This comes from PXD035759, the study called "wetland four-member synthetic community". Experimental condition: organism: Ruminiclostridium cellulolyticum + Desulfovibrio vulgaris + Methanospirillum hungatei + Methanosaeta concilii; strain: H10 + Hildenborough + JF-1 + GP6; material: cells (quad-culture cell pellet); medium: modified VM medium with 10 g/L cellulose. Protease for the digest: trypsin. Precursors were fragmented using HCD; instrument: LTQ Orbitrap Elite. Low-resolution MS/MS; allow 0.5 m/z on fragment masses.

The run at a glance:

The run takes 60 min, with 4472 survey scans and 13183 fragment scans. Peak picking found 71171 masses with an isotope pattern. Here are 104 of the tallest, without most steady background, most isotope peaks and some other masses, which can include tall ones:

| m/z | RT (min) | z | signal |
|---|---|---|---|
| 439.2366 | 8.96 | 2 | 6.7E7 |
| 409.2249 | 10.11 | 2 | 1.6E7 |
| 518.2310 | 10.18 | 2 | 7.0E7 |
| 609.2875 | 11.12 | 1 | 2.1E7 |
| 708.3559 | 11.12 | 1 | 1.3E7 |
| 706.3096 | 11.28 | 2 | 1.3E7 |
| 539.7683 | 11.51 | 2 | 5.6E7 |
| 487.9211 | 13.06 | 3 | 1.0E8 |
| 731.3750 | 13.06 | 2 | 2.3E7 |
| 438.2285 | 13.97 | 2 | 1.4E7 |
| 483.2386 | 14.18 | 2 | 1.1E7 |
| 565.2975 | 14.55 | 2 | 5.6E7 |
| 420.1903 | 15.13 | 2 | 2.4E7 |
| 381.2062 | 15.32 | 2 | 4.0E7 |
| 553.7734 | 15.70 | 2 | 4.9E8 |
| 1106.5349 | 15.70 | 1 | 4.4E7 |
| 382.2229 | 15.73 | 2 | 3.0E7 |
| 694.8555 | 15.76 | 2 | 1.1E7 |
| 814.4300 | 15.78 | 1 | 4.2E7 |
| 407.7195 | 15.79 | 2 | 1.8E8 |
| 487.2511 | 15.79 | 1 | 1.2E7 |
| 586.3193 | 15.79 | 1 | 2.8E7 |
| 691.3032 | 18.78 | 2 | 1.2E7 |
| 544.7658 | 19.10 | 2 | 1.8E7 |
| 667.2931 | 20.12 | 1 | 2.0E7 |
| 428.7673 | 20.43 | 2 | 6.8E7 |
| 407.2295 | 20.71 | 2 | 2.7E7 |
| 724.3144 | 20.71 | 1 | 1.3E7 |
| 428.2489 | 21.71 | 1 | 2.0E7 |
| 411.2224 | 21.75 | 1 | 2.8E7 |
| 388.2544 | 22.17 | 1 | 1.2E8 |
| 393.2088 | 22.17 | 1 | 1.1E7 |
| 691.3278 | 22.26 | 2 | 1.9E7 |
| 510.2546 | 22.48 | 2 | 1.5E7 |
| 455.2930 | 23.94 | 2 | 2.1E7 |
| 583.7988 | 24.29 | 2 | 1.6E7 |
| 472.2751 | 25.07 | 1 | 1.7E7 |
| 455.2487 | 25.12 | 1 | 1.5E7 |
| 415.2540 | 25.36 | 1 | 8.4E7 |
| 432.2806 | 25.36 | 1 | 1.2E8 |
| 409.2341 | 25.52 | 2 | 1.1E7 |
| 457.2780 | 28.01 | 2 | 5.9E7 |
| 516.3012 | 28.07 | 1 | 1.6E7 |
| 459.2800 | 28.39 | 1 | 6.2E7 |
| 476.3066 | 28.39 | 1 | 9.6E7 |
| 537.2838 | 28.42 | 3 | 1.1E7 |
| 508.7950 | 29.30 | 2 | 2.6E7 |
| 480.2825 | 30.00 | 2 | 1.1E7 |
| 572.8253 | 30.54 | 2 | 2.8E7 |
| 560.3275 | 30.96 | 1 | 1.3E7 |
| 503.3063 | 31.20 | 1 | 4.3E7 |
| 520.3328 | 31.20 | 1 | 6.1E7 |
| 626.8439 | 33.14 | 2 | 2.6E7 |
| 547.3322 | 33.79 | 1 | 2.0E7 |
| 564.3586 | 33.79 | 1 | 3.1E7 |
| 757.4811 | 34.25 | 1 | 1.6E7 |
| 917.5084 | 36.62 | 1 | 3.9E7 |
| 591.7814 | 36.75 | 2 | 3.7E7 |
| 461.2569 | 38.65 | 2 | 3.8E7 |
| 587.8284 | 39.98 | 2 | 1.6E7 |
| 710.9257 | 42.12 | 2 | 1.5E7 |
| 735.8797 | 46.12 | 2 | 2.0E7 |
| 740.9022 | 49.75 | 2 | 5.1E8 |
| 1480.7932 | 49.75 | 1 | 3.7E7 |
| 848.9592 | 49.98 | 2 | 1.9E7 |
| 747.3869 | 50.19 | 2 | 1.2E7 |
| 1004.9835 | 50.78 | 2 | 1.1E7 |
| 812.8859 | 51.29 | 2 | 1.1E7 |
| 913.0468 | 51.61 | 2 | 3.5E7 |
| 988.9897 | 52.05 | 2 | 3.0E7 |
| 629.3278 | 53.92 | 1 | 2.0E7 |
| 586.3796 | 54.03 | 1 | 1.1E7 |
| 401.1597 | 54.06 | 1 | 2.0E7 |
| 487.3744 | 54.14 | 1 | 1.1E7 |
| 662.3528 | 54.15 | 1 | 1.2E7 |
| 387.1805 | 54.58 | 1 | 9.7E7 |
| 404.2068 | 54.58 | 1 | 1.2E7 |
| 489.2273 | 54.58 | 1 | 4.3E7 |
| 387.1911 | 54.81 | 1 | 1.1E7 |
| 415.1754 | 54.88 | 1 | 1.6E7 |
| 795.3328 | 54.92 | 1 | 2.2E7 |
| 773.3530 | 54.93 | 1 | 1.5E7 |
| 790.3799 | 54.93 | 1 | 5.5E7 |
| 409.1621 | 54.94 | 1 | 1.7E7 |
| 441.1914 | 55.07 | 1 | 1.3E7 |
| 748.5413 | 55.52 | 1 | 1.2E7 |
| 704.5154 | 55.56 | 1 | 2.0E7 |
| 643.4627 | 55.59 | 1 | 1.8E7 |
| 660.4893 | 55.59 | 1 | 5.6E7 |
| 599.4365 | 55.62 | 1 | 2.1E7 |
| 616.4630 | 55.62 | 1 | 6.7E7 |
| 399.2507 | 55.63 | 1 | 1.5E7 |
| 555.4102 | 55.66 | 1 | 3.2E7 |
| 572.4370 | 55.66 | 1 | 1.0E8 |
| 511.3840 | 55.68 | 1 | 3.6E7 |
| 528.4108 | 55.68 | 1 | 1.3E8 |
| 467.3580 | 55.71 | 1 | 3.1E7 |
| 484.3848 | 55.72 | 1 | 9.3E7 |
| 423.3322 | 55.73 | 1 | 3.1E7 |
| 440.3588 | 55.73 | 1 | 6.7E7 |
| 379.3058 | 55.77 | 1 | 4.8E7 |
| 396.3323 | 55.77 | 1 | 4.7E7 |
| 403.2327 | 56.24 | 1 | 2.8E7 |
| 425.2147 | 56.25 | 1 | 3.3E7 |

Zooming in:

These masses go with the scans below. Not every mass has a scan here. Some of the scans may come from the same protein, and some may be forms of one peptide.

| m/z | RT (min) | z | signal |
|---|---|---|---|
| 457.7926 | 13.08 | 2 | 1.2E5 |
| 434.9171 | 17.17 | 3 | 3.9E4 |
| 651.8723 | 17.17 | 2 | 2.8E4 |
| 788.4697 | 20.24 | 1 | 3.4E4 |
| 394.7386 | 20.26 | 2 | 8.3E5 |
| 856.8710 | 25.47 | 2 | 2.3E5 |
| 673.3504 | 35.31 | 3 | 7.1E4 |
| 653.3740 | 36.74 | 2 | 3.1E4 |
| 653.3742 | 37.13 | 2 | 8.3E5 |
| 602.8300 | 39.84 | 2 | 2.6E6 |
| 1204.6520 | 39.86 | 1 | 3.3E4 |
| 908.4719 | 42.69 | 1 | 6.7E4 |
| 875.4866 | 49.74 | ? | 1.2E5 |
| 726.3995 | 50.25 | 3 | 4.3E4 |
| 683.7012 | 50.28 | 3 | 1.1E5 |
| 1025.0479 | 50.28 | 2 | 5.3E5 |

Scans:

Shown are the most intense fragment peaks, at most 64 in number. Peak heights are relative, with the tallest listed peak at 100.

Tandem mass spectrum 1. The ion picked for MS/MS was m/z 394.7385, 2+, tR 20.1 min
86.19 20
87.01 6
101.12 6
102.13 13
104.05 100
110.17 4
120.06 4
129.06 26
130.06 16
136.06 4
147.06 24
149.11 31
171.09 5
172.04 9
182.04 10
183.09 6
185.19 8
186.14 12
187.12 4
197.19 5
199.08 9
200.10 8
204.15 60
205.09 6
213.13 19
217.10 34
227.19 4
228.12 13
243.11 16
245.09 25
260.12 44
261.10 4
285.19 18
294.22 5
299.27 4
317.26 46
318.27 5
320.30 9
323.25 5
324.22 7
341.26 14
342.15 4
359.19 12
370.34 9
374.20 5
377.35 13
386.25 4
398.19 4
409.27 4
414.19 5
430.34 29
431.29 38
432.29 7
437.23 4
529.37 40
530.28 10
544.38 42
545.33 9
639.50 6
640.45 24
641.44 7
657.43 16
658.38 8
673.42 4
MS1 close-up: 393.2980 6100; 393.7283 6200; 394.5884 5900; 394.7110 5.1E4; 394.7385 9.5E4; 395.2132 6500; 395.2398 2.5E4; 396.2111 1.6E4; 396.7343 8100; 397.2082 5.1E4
Fragment matches: y1 +K = 147.06 | y2 +G = 204.15 | y3 +I = 317.26 | y4 +L = 430.34 | y5 +V = 529.37 | y6 +Q = 657.43 | b2 +MQ = 260.12 | b3 +V = 359.19 | y1-H2O = 129.06 | y2-H2O = 186.14 | y3-H2O = 299.27 | y6-NH3 = 640.45 | b2-NH3 = 243.11 | b3-H2O = 341.26 | Imm-L/I = 86.19 | y5 M+1 = 530.28 | y6-NH3 M+1 = 641.44 | y6 M+1 = 658.38
Matches:
1) MQVLIGK (90%)

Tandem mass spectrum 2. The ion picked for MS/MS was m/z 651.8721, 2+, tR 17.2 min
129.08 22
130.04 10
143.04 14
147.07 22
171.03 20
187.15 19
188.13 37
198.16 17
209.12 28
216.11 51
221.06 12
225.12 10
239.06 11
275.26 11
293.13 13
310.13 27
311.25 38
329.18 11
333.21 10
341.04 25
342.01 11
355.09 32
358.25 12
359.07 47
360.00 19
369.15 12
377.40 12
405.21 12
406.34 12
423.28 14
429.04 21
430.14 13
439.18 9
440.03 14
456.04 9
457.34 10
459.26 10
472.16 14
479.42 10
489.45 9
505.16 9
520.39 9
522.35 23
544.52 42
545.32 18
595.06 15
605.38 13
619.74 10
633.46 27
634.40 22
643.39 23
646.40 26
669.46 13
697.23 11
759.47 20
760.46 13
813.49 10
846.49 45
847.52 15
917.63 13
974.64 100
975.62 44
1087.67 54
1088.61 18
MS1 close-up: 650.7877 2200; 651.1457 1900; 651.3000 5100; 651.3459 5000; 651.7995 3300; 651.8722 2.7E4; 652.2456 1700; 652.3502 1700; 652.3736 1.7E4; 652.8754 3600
Fragment matches: y1 +K = 147.07 | y2 +K = 275.26 | y5 +GNV = 545.32 | y6 +T = 646.40 | y7 +L = 759.47 | y8 +S = 846.49 | y9 +A = 917.63 | y9++ = 459.26 | y10 +G = 974.64 | y11 +L = 1087.67 | y11++ = 544.52 | y12++ +T = 595.06 | b2 +NT = 216.11 | b3 +L = 329.18 | b5 +GA = 457.34 | y1-H2O = 129.08 | b2-H2O = 198.16 | b3-H2O = 311.25 | b4-NH3 = 369.15 | b5-H2O = 439.18 | a2 = 188.13 | a4 = 358.25 | y8 M+1 = 847.52 | y10 M+1 = 975.62 | y11 M+1 = 1088.61
Matches:
1) NTLGASLTGNVKK (99%)
Protein: Oligopeptidase F (Ccel_3460, B8I285)

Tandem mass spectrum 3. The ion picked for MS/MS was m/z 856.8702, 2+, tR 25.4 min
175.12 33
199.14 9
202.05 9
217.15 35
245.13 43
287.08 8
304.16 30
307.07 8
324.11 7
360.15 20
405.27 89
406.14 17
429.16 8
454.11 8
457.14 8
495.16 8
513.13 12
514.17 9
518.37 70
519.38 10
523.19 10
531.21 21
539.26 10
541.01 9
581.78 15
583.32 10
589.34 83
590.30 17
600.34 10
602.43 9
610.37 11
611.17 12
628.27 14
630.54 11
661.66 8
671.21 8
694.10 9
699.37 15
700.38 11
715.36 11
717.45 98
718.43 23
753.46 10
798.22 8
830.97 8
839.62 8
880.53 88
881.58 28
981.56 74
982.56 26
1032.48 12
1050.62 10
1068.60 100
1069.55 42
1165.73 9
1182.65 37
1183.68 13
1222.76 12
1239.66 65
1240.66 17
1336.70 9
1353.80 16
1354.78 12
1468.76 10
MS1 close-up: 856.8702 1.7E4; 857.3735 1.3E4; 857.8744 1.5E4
Fragment matches: y1 +R = 175.12 | y2 +E = 304.16 | y3 +T = 405.27 | y4 +L = 518.37 | y5 +A = 589.34 | y6 +Q = 717.45 | y7 +Y = 880.53 | y8 +T = 981.56 | y9 +S = 1068.60 | y10 +N = 1182.65 | y11 +G = 1239.66 | y12 +N = 1353.80 | y13 +D = 1468.76 | b2 +DE = 245.13 | b3 +D = 360.15 | b5 +NG = 531.21 | y2-NH3 = 287.08 | y6-H2O = 699.37 | y9-H2O = 1050.62 | y12-NH3 = 1336.70 | b4-NH3 = 457.14 | b5-H2O = 513.13 | b6-NH3 = 628.27 | b7-NH3 = 715.36 | a2 = 217.15 | y3 M+1 = 406.14 | y4 M+1 = 519.38 | y5 M+1 = 590.30 | y6 M+1 = 718.43 | y7 M+1 = 881.58 | y8 M+1 = 982.56 | y9 M+1 = 1069.55 | y10 M+1 = 1183.68 | y11 M+1 = 1240.66 | y12 M+1 = 1354.78
Matches:
1) DEDNGNSTYQALTER (99%)
Protein: Oligopeptidase F (Ccel_3460, B8I285)

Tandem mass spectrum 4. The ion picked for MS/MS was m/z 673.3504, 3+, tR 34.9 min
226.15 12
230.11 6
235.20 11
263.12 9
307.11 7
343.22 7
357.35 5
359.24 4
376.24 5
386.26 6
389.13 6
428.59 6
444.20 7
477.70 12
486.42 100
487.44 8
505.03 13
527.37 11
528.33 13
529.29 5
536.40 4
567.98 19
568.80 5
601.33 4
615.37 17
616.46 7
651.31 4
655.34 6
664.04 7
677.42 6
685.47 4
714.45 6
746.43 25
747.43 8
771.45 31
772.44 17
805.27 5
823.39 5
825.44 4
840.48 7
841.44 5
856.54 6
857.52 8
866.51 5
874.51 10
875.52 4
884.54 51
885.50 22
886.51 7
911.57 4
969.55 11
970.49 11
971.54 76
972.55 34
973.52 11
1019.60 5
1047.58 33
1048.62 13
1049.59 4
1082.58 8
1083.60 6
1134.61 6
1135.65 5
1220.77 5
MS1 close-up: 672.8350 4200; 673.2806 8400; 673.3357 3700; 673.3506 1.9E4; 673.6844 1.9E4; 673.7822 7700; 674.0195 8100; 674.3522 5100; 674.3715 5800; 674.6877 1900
Fragment matches: y5 = 528.33 | y6 +S = 615.37 | y7 +M = 746.43 | y8 +Q = 874.51 | y9 +P = 971.54 | y9++ = 486.42 | y10 +Y = 1134.61 | y10++ = 567.98 | b6 = 601.33 | b7 +L = 714.45 | b8 +G = 771.45 | b8++ = 386.26 | b9 +I = 884.54 | b10 +Y = 1047.58 | y8-NH3 = 857.52 | b9-H2O = 866.51 | y5 M+1 = 529.29 | y6 M+1 = 616.46 | y7 M+1 = 747.43 | b8 M+1 = 772.44 | y8 M+1 = 875.52 | b9 M+1 = 885.50 | y9 M+1 = 972.55 | b10 M+1 = 1048.62 | y10 M+1 = 1135.65
Matches:
1) KAQGSELGIYPQMSPNGIK (99%)
Protein: Iron-sulfur cluster carrier protein (Ccel_0628, B8I785)

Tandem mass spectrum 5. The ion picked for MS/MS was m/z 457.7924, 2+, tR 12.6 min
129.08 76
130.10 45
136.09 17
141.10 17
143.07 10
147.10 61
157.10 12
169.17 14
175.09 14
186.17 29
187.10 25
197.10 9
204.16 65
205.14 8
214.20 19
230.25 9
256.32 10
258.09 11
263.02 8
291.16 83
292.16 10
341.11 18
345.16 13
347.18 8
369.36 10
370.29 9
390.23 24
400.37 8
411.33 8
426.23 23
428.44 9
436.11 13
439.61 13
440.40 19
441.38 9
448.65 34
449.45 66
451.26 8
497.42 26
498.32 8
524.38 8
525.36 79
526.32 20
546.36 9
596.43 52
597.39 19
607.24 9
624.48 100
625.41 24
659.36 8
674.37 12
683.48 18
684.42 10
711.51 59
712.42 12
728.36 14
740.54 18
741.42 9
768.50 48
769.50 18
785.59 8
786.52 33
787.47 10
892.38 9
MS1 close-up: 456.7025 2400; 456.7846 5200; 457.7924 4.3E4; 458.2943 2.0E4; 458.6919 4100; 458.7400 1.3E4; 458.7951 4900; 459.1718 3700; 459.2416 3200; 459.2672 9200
Fragment matches: y1 +K = 147.10 | y2 +G = 204.16 | y3 +S = 291.16 | y4 +V = 390.23 | y6 +GV = 546.36 | y7 +I = 659.36 | b2 +RV = 256.32 | b3 +I = 369.36 | b4 +G = 426.23 | b5 +V = 525.36 | b6 +V = 624.48 | b7 +S = 711.51 | b8 +G = 768.50 | y2-H2O = 186.17 | b7-H2O++ = 347.18 | a1 = 129.08 | a7 = 683.48 | precursor-H2O++ = 448.65 | b5 M+1 = 526.32 | b6 M+1 = 625.41 | b7 M+1 = 712.42 | b8 M+1 = 769.50
Matches:
1) RVIGVVSGK (99%)
Protein: Iron-sulfur cluster carrier protein (Ccel_0628, B8I785)

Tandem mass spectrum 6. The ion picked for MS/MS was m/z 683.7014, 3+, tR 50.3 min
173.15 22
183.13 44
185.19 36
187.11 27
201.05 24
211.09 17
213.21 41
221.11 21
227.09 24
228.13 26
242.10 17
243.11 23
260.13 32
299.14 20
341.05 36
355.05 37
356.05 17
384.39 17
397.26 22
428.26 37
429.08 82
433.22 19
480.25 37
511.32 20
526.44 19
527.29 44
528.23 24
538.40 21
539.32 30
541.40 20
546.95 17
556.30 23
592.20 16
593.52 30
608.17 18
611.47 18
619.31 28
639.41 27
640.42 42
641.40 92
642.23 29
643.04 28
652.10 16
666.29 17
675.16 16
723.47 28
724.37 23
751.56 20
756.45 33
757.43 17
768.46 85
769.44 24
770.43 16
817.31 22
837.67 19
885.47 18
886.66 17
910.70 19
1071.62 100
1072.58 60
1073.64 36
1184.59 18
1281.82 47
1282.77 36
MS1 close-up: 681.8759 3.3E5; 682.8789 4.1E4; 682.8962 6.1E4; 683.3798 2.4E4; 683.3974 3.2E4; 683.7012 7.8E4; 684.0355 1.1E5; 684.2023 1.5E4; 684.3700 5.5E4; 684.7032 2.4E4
Fragment matches: y2 +LK = 260.13 | y4 +GY = 480.25 | y6 +YI = 756.45 | y7 +E = 885.47 | y9 +GE = 1071.62 | y10 +L = 1184.59 | y11 +P = 1281.82 | y11++ = 641.40 | b2 +IV = 213.21 | b5 +QEG = 527.29 | b6 +L = 640.42 | b7 +Q = 768.46 | a2 = 185.19 | y6 M+1 = 757.43 | b7 M+1 = 769.44 | y9 M+1 = 1072.58 | y11 M+1 = 1282.77
Matches:
1) IVQEGLQPLGEEYIGYLK (99%)
Protein: Oligopeptidase F (Ccel_3460, B8I285)

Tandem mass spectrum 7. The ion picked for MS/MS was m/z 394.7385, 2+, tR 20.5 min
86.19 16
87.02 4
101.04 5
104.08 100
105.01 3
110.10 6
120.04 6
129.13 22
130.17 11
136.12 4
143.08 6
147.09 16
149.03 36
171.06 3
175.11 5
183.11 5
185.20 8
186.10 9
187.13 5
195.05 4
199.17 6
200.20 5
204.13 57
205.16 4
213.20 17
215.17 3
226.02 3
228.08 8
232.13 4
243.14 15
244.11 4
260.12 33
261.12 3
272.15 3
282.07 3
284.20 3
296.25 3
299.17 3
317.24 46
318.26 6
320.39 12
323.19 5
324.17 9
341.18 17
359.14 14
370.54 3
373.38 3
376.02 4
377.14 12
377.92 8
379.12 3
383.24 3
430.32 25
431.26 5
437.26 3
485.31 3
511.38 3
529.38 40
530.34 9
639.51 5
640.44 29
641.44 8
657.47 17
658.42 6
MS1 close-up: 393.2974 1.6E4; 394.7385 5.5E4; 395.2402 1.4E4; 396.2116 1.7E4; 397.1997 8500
Same precursor as scan 1 and at about the same time. The peaks in common include scan 1's b2, b3, y1, y2, y3, y4, y5 and y6.
Fragment matches: y1 +K = 147.09 | y2 +G = 204.13 | y3 +I = 317.24 | y4 +L = 430.32 | y5 +V = 529.38 | y6 +Q = 657.47 | b2 +MQ = 260.12 | b3 +V = 359.14 | y1-H2O = 129.13 | y2-H2O = 186.10 | y3-H2O = 299.17 | y5-H2O = 511.38 | y6-NH3 = 640.44 | b2-NH3 = 243.14 | b3-H2O = 341.18 | a2 = 232.13 | Imm-L/I = 86.19 | y4 M+1 = 431.26 | y5 M+1 = 530.34 | y6-NH3 M+1 = 641.44 | y6 M+1 = 658.42
Matches:
1) MQVLIGK (90%)

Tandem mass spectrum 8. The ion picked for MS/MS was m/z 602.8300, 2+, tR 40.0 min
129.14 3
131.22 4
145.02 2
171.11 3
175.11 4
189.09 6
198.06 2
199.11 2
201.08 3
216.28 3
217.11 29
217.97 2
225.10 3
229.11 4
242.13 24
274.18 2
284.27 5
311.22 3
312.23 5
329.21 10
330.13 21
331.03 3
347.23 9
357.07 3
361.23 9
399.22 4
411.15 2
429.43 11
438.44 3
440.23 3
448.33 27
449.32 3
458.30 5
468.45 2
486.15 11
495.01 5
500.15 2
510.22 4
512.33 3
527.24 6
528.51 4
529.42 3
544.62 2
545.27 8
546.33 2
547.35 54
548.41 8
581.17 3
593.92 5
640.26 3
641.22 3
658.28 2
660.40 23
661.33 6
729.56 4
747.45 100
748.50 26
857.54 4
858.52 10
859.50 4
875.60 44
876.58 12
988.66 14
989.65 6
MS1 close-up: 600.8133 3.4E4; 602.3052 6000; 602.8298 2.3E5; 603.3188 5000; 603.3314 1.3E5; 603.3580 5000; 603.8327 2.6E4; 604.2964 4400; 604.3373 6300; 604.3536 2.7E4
Fragment matches: y1 +R = 175.11 | y2 +V = 274.18 | y3 +S = 361.23 | y4 +S = 448.33 | y5 +V = 547.35 | y6 +I = 660.40 | y7 +S = 747.45 | y8 +Q = 875.60 | y8++ = 438.44 | y9 +L = 988.66 | y9++ = 495.01 | b2 +TD = 217.11 | b3 +L = 330.13 | b4 +Q = 458.30 | b5 +S = 545.27 | b6 +I = 658.28 | y8-H2O = 857.54 | y8-NH3 = 858.52 | y8-H2O++ = 429.43 | b2-H2O = 199.11 | b3-H2O = 312.23 | b4-H2O = 440.23 | b5-H2O = 527.24 | b6-H2O = 640.26 | a2 = 189.09 | precursor-H2O++ = 593.92 | y4 M+1 = 449.32 | b5 M+1 = 546.33 | y5 M+1 = 548.41 | y6 M+1 = 661.33 | y7 M+1 = 748.50 | y8-NH3 M+1 = 859.50 | y8 M+1 = 876.58 | y9 M+1 = 989.65
Matches:
1) TDLQSIVSSVR (99%)
Protein: Tryptophan synthase alpha chain (trpA, B8I0V3)

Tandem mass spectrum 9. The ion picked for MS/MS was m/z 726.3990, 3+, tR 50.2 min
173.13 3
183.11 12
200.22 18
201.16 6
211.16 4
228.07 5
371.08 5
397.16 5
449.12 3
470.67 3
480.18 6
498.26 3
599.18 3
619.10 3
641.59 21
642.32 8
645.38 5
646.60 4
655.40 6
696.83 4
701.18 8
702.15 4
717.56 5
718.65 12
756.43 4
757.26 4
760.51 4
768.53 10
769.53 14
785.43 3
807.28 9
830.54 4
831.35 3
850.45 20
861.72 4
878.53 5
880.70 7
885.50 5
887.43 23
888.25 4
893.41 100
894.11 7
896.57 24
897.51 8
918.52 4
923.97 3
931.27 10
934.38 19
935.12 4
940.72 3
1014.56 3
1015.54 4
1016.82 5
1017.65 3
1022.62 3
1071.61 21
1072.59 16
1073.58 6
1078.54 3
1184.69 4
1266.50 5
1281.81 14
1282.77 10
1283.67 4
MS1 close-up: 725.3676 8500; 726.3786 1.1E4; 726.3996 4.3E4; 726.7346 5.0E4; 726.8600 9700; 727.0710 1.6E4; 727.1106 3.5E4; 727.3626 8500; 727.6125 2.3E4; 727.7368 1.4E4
Compared with scan 6, the neutral mass is about 128.09 Da heavier. Recurring here: that scan's y6, y7, y9, y10, y11 and y11++. Shifted by that mass: that scan's b5 to 655.40 (b6 here), b6 to 768.53 (b7 here), b7 to 896.57 (b8 here).
Fragment matches: y6 = 756.43 | y7 +E = 885.50 | y8 +E = 1014.56 | y9 +G = 1071.61 | y10 +L = 1184.69 | y11 +P = 1281.81 | y11++ = 641.59 | b6 = 655.40 | b7 +L = 768.53 | b8 +Q = 896.57 | b8 M+1 = 897.51 | y9 M+1 = 1072.59 | y11 M+1 = 1282.77
Matches:
1) KIVQEGLQPLGEEYIGYLK (98%)
Protein: Oligopeptidase F (Ccel_3460, B8I285)

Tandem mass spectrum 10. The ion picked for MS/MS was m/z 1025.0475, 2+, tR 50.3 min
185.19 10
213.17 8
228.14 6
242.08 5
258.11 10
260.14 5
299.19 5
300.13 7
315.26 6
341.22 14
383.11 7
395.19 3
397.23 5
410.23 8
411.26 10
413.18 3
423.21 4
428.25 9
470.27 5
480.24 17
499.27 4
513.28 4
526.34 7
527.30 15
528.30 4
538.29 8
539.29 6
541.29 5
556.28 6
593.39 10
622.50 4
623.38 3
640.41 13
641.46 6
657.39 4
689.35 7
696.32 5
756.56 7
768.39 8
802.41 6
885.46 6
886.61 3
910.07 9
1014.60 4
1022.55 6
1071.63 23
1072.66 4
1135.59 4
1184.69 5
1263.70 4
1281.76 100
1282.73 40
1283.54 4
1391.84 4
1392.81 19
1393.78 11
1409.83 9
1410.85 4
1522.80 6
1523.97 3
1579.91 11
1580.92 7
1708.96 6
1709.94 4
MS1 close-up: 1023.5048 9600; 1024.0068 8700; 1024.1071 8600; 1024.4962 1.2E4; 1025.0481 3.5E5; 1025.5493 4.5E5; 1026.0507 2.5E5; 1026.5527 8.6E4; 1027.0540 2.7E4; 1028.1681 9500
The same neutral mass as scan 6, at another charge and at about the same time. Recurring here: scan 6's b7, y2, y4, y6, y7, y9, y10 and y11.
Fragment matches: y2 +LK = 260.14 | y3 +Y = 423.21 | y4 +G = 480.24 | y5 +I = 593.39 | y6 +Y = 756.56 | y7 +E = 885.46 | y8 +E = 1014.60 | y9 +G = 1071.63 | y10 +L = 1184.69 | y11 +P = 1281.76 | y12 +Q = 1409.83 | y13 +L = 1522.80 | y14 +G = 1579.91 | y15 +E = 1708.96 | b2 +IV = 213.17 | b3 +Q = 341.22 | b4 +E = 470.27 | b5 +G = 527.30 | b6 +L = 640.41 | b7 +Q = 768.39 | y11-H2O = 1263.70 | y12-H2O = 1391.84 | y12-NH3 = 1392.81 | y16-H2O++ = 910.07 | b6-H2O = 622.50 | a2 = 185.19 | a5 = 499.27 | b5 M+1 = 528.30 | y7 M+1 = 886.61 | y9 M+1 = 1072.66 | y11 M+1 = 1282.73 | y12-NH3 M+1 = 1393.78 | y12 M+1 = 1410.85 | y13 M+1 = 1523.97 | y14 M+1 = 1580.92 | y15 M+1 = 1709.94
Matches:
1) IVQEGLQPLGEEYIGYLK (99%)
Protein: Oligopeptidase F (Ccel_3460, B8I285)

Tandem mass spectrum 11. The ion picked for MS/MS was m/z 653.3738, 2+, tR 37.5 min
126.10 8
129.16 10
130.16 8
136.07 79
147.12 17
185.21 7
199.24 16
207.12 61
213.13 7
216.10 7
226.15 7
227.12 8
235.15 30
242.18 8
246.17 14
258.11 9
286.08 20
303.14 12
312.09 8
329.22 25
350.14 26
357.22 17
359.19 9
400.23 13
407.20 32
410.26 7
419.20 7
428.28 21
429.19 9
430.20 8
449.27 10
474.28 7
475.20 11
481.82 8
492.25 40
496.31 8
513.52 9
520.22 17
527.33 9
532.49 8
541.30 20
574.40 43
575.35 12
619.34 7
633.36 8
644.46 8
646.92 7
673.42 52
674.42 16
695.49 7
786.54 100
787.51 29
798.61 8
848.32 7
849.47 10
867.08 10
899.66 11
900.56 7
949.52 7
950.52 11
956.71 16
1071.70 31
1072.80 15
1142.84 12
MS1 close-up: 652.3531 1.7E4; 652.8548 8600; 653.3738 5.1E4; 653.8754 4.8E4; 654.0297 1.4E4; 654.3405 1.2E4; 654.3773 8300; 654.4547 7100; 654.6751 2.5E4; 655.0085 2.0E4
Fragment matches: y1 +K = 147.12 | y2 +V = 246.17 | y3 +I = 359.19 | y6 +GSA = 574.40 | y7 +V = 673.42 | y8 +I = 786.54 | y9 +I = 899.66 | y10 +G = 956.71 | y11 +D = 1071.70 | y12 +A = 1142.84 | b2 +YA = 235.15 | b3 +D = 350.14 | b4 +G = 407.20 | b5 +I = 520.22 | b6 +I = 633.36 | y1-H2O = 129.16 | a2 = 207.12 | a5 = 492.25 | precursor-H2O++ = 644.46 | y6 M+1 = 575.35 | y7 M+1 = 674.42 | y8 M+1 = 787.51 | y9 M+1 = 900.56 | y11 M+1 = 1072.80
Matches:
1) YADGIIVGSAIVK (99%)
Protein: Tryptophan synthase alpha chain (trpA, B8I0V3)

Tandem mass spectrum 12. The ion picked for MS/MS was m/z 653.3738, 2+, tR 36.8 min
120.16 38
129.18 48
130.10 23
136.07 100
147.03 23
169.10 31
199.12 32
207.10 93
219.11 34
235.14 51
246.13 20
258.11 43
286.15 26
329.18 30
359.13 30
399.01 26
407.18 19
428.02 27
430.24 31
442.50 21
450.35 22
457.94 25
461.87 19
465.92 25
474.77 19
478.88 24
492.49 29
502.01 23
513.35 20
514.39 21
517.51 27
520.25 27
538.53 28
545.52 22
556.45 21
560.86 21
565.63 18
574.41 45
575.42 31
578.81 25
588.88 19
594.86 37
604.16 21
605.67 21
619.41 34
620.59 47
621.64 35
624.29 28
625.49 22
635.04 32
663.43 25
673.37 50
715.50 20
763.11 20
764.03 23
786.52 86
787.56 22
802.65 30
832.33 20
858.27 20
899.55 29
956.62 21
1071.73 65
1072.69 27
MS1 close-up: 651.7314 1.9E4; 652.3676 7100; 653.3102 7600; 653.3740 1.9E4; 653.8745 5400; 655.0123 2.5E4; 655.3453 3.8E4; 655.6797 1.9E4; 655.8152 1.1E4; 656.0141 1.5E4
Same precursor as scan 11. The peaks in common include scan 11's y2, y3, y6, y7, y8, y9, y10 and y11.
Fragment matches: y1 +K = 147.03 | y2 +V = 246.13 | y3 +I = 359.13 | y4 +A = 430.24 | y6 +GS = 574.41 | y7 +V = 673.37 | y8 +I = 786.52 | y9 +I = 899.55 | y9++ = 450.35 | y10 +G = 956.62 | y10++ = 478.88 | y11 +D = 1071.73 | b2 +YA = 235.14 | b4 +DG = 407.18 | b5 +I = 520.25 | y1-H2O = 129.18 | a2 = 207.10 | y8 M+1 = 787.56 | y11 M+1 = 1072.69
Matches:
1) YADGIIVGSAIVK (99%)
Protein: Tryptophan synthase alpha chain (trpA, B8I0V3)

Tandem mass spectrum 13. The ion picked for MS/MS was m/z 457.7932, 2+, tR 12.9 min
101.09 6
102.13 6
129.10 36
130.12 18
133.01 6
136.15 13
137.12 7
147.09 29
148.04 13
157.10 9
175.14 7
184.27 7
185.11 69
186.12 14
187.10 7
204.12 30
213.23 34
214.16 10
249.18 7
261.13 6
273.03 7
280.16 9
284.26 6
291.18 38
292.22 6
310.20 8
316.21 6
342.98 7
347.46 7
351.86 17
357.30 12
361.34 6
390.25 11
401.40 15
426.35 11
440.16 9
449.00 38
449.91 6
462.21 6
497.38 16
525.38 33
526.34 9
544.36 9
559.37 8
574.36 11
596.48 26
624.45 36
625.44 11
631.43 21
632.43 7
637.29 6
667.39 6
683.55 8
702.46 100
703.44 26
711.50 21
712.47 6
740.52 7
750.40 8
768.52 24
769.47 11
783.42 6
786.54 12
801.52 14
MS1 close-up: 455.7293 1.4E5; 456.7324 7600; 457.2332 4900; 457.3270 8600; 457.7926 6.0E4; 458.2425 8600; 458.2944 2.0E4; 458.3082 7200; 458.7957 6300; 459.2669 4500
Same precursor as scan 5 and at about the same time. Shared peaks include scan 5's b5, b6, b7, b8, y1, y2, y3 and y4.
Fragment matches: y1 +K = 147.09 | y2 +G = 204.12 | y3 +S = 291.18 | y4 +V = 390.25 | b4 = 426.35 | b5 +V = 525.38 | b6 +V = 624.45 | b7 +S = 711.50 | b8 +G = 768.52 | b8-H2O = 750.40 | a1 = 129.10 | a5 = 497.38 | a6 = 596.48 | a7 = 683.55 | precursor-H2O++ = 449.00 | b5 M+1 = 526.34 | b6 M+1 = 625.44 | b7 M+1 = 712.47 | b8 M+1 = 769.47
Matches:
1) RVIGVVSGK (99%)
Protein: Iron-sulfur cluster carrier protein (Ccel_0628, B8I785)

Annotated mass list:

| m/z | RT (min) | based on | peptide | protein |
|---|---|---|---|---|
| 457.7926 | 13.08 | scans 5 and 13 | RVIGVVSGK | Iron-sulfur cluster carrier protein (B8I785) |
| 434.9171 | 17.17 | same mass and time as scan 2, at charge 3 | NTLGASLTGNVKK | Oligopeptidase F (B8I285) |
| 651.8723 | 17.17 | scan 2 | NTLGASLTGNVKK | Oligopeptidase F (B8I285) |
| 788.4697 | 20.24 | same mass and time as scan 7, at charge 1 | MQVLIGK | - |
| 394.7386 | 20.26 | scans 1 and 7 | MQVLIGK | - |
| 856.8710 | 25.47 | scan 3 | DEDNGNSTYQALTER | Oligopeptidase F (B8I285) |
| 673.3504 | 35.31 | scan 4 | KAQGSELGIYPQMSPNGIK | Iron-sulfur cluster carrier protein (B8I785) |
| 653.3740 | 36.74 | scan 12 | YADGIIVGSAIVK | trpA |
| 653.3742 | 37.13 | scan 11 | YADGIIVGSAIVK | trpA |
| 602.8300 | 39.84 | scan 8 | TDLQSIVSSVR | trpA |
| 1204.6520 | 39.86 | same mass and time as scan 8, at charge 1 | TDLQSIVSSVR | trpA |
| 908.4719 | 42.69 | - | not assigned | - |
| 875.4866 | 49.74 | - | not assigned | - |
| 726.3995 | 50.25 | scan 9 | KIVQEGLQPLGEEYIGYLK | Oligopeptidase F (B8I285) |
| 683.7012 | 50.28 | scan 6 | IVQEGLQPLGEEYIGYLK | Oligopeptidase F (B8I285) |
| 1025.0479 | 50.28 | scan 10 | IVQEGLQPLGEEYIGYLK | Oligopeptidase F (B8I285) |

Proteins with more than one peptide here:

- Scans 2, 3, 6, 9 and 10: 4 peptides of Oligopeptidase F (Ccel_3460, B8I285). These scans cover residues 85-99, 232-244 and 326-344 of its 601 residues.
- Scans 4, 5 and 13: 2 peptides of Iron-sulfur cluster carrier protein (Ccel_0628, B8I785). These scans cover residues 44-52 and 96-114 of its 419 residues.
- Scans 8, 11 and 12: 2 peptides of Tryptophan synthase alpha chain (trpA, B8I0V3). These scans cover residues 184-194 and 219-231 of its 256 residues.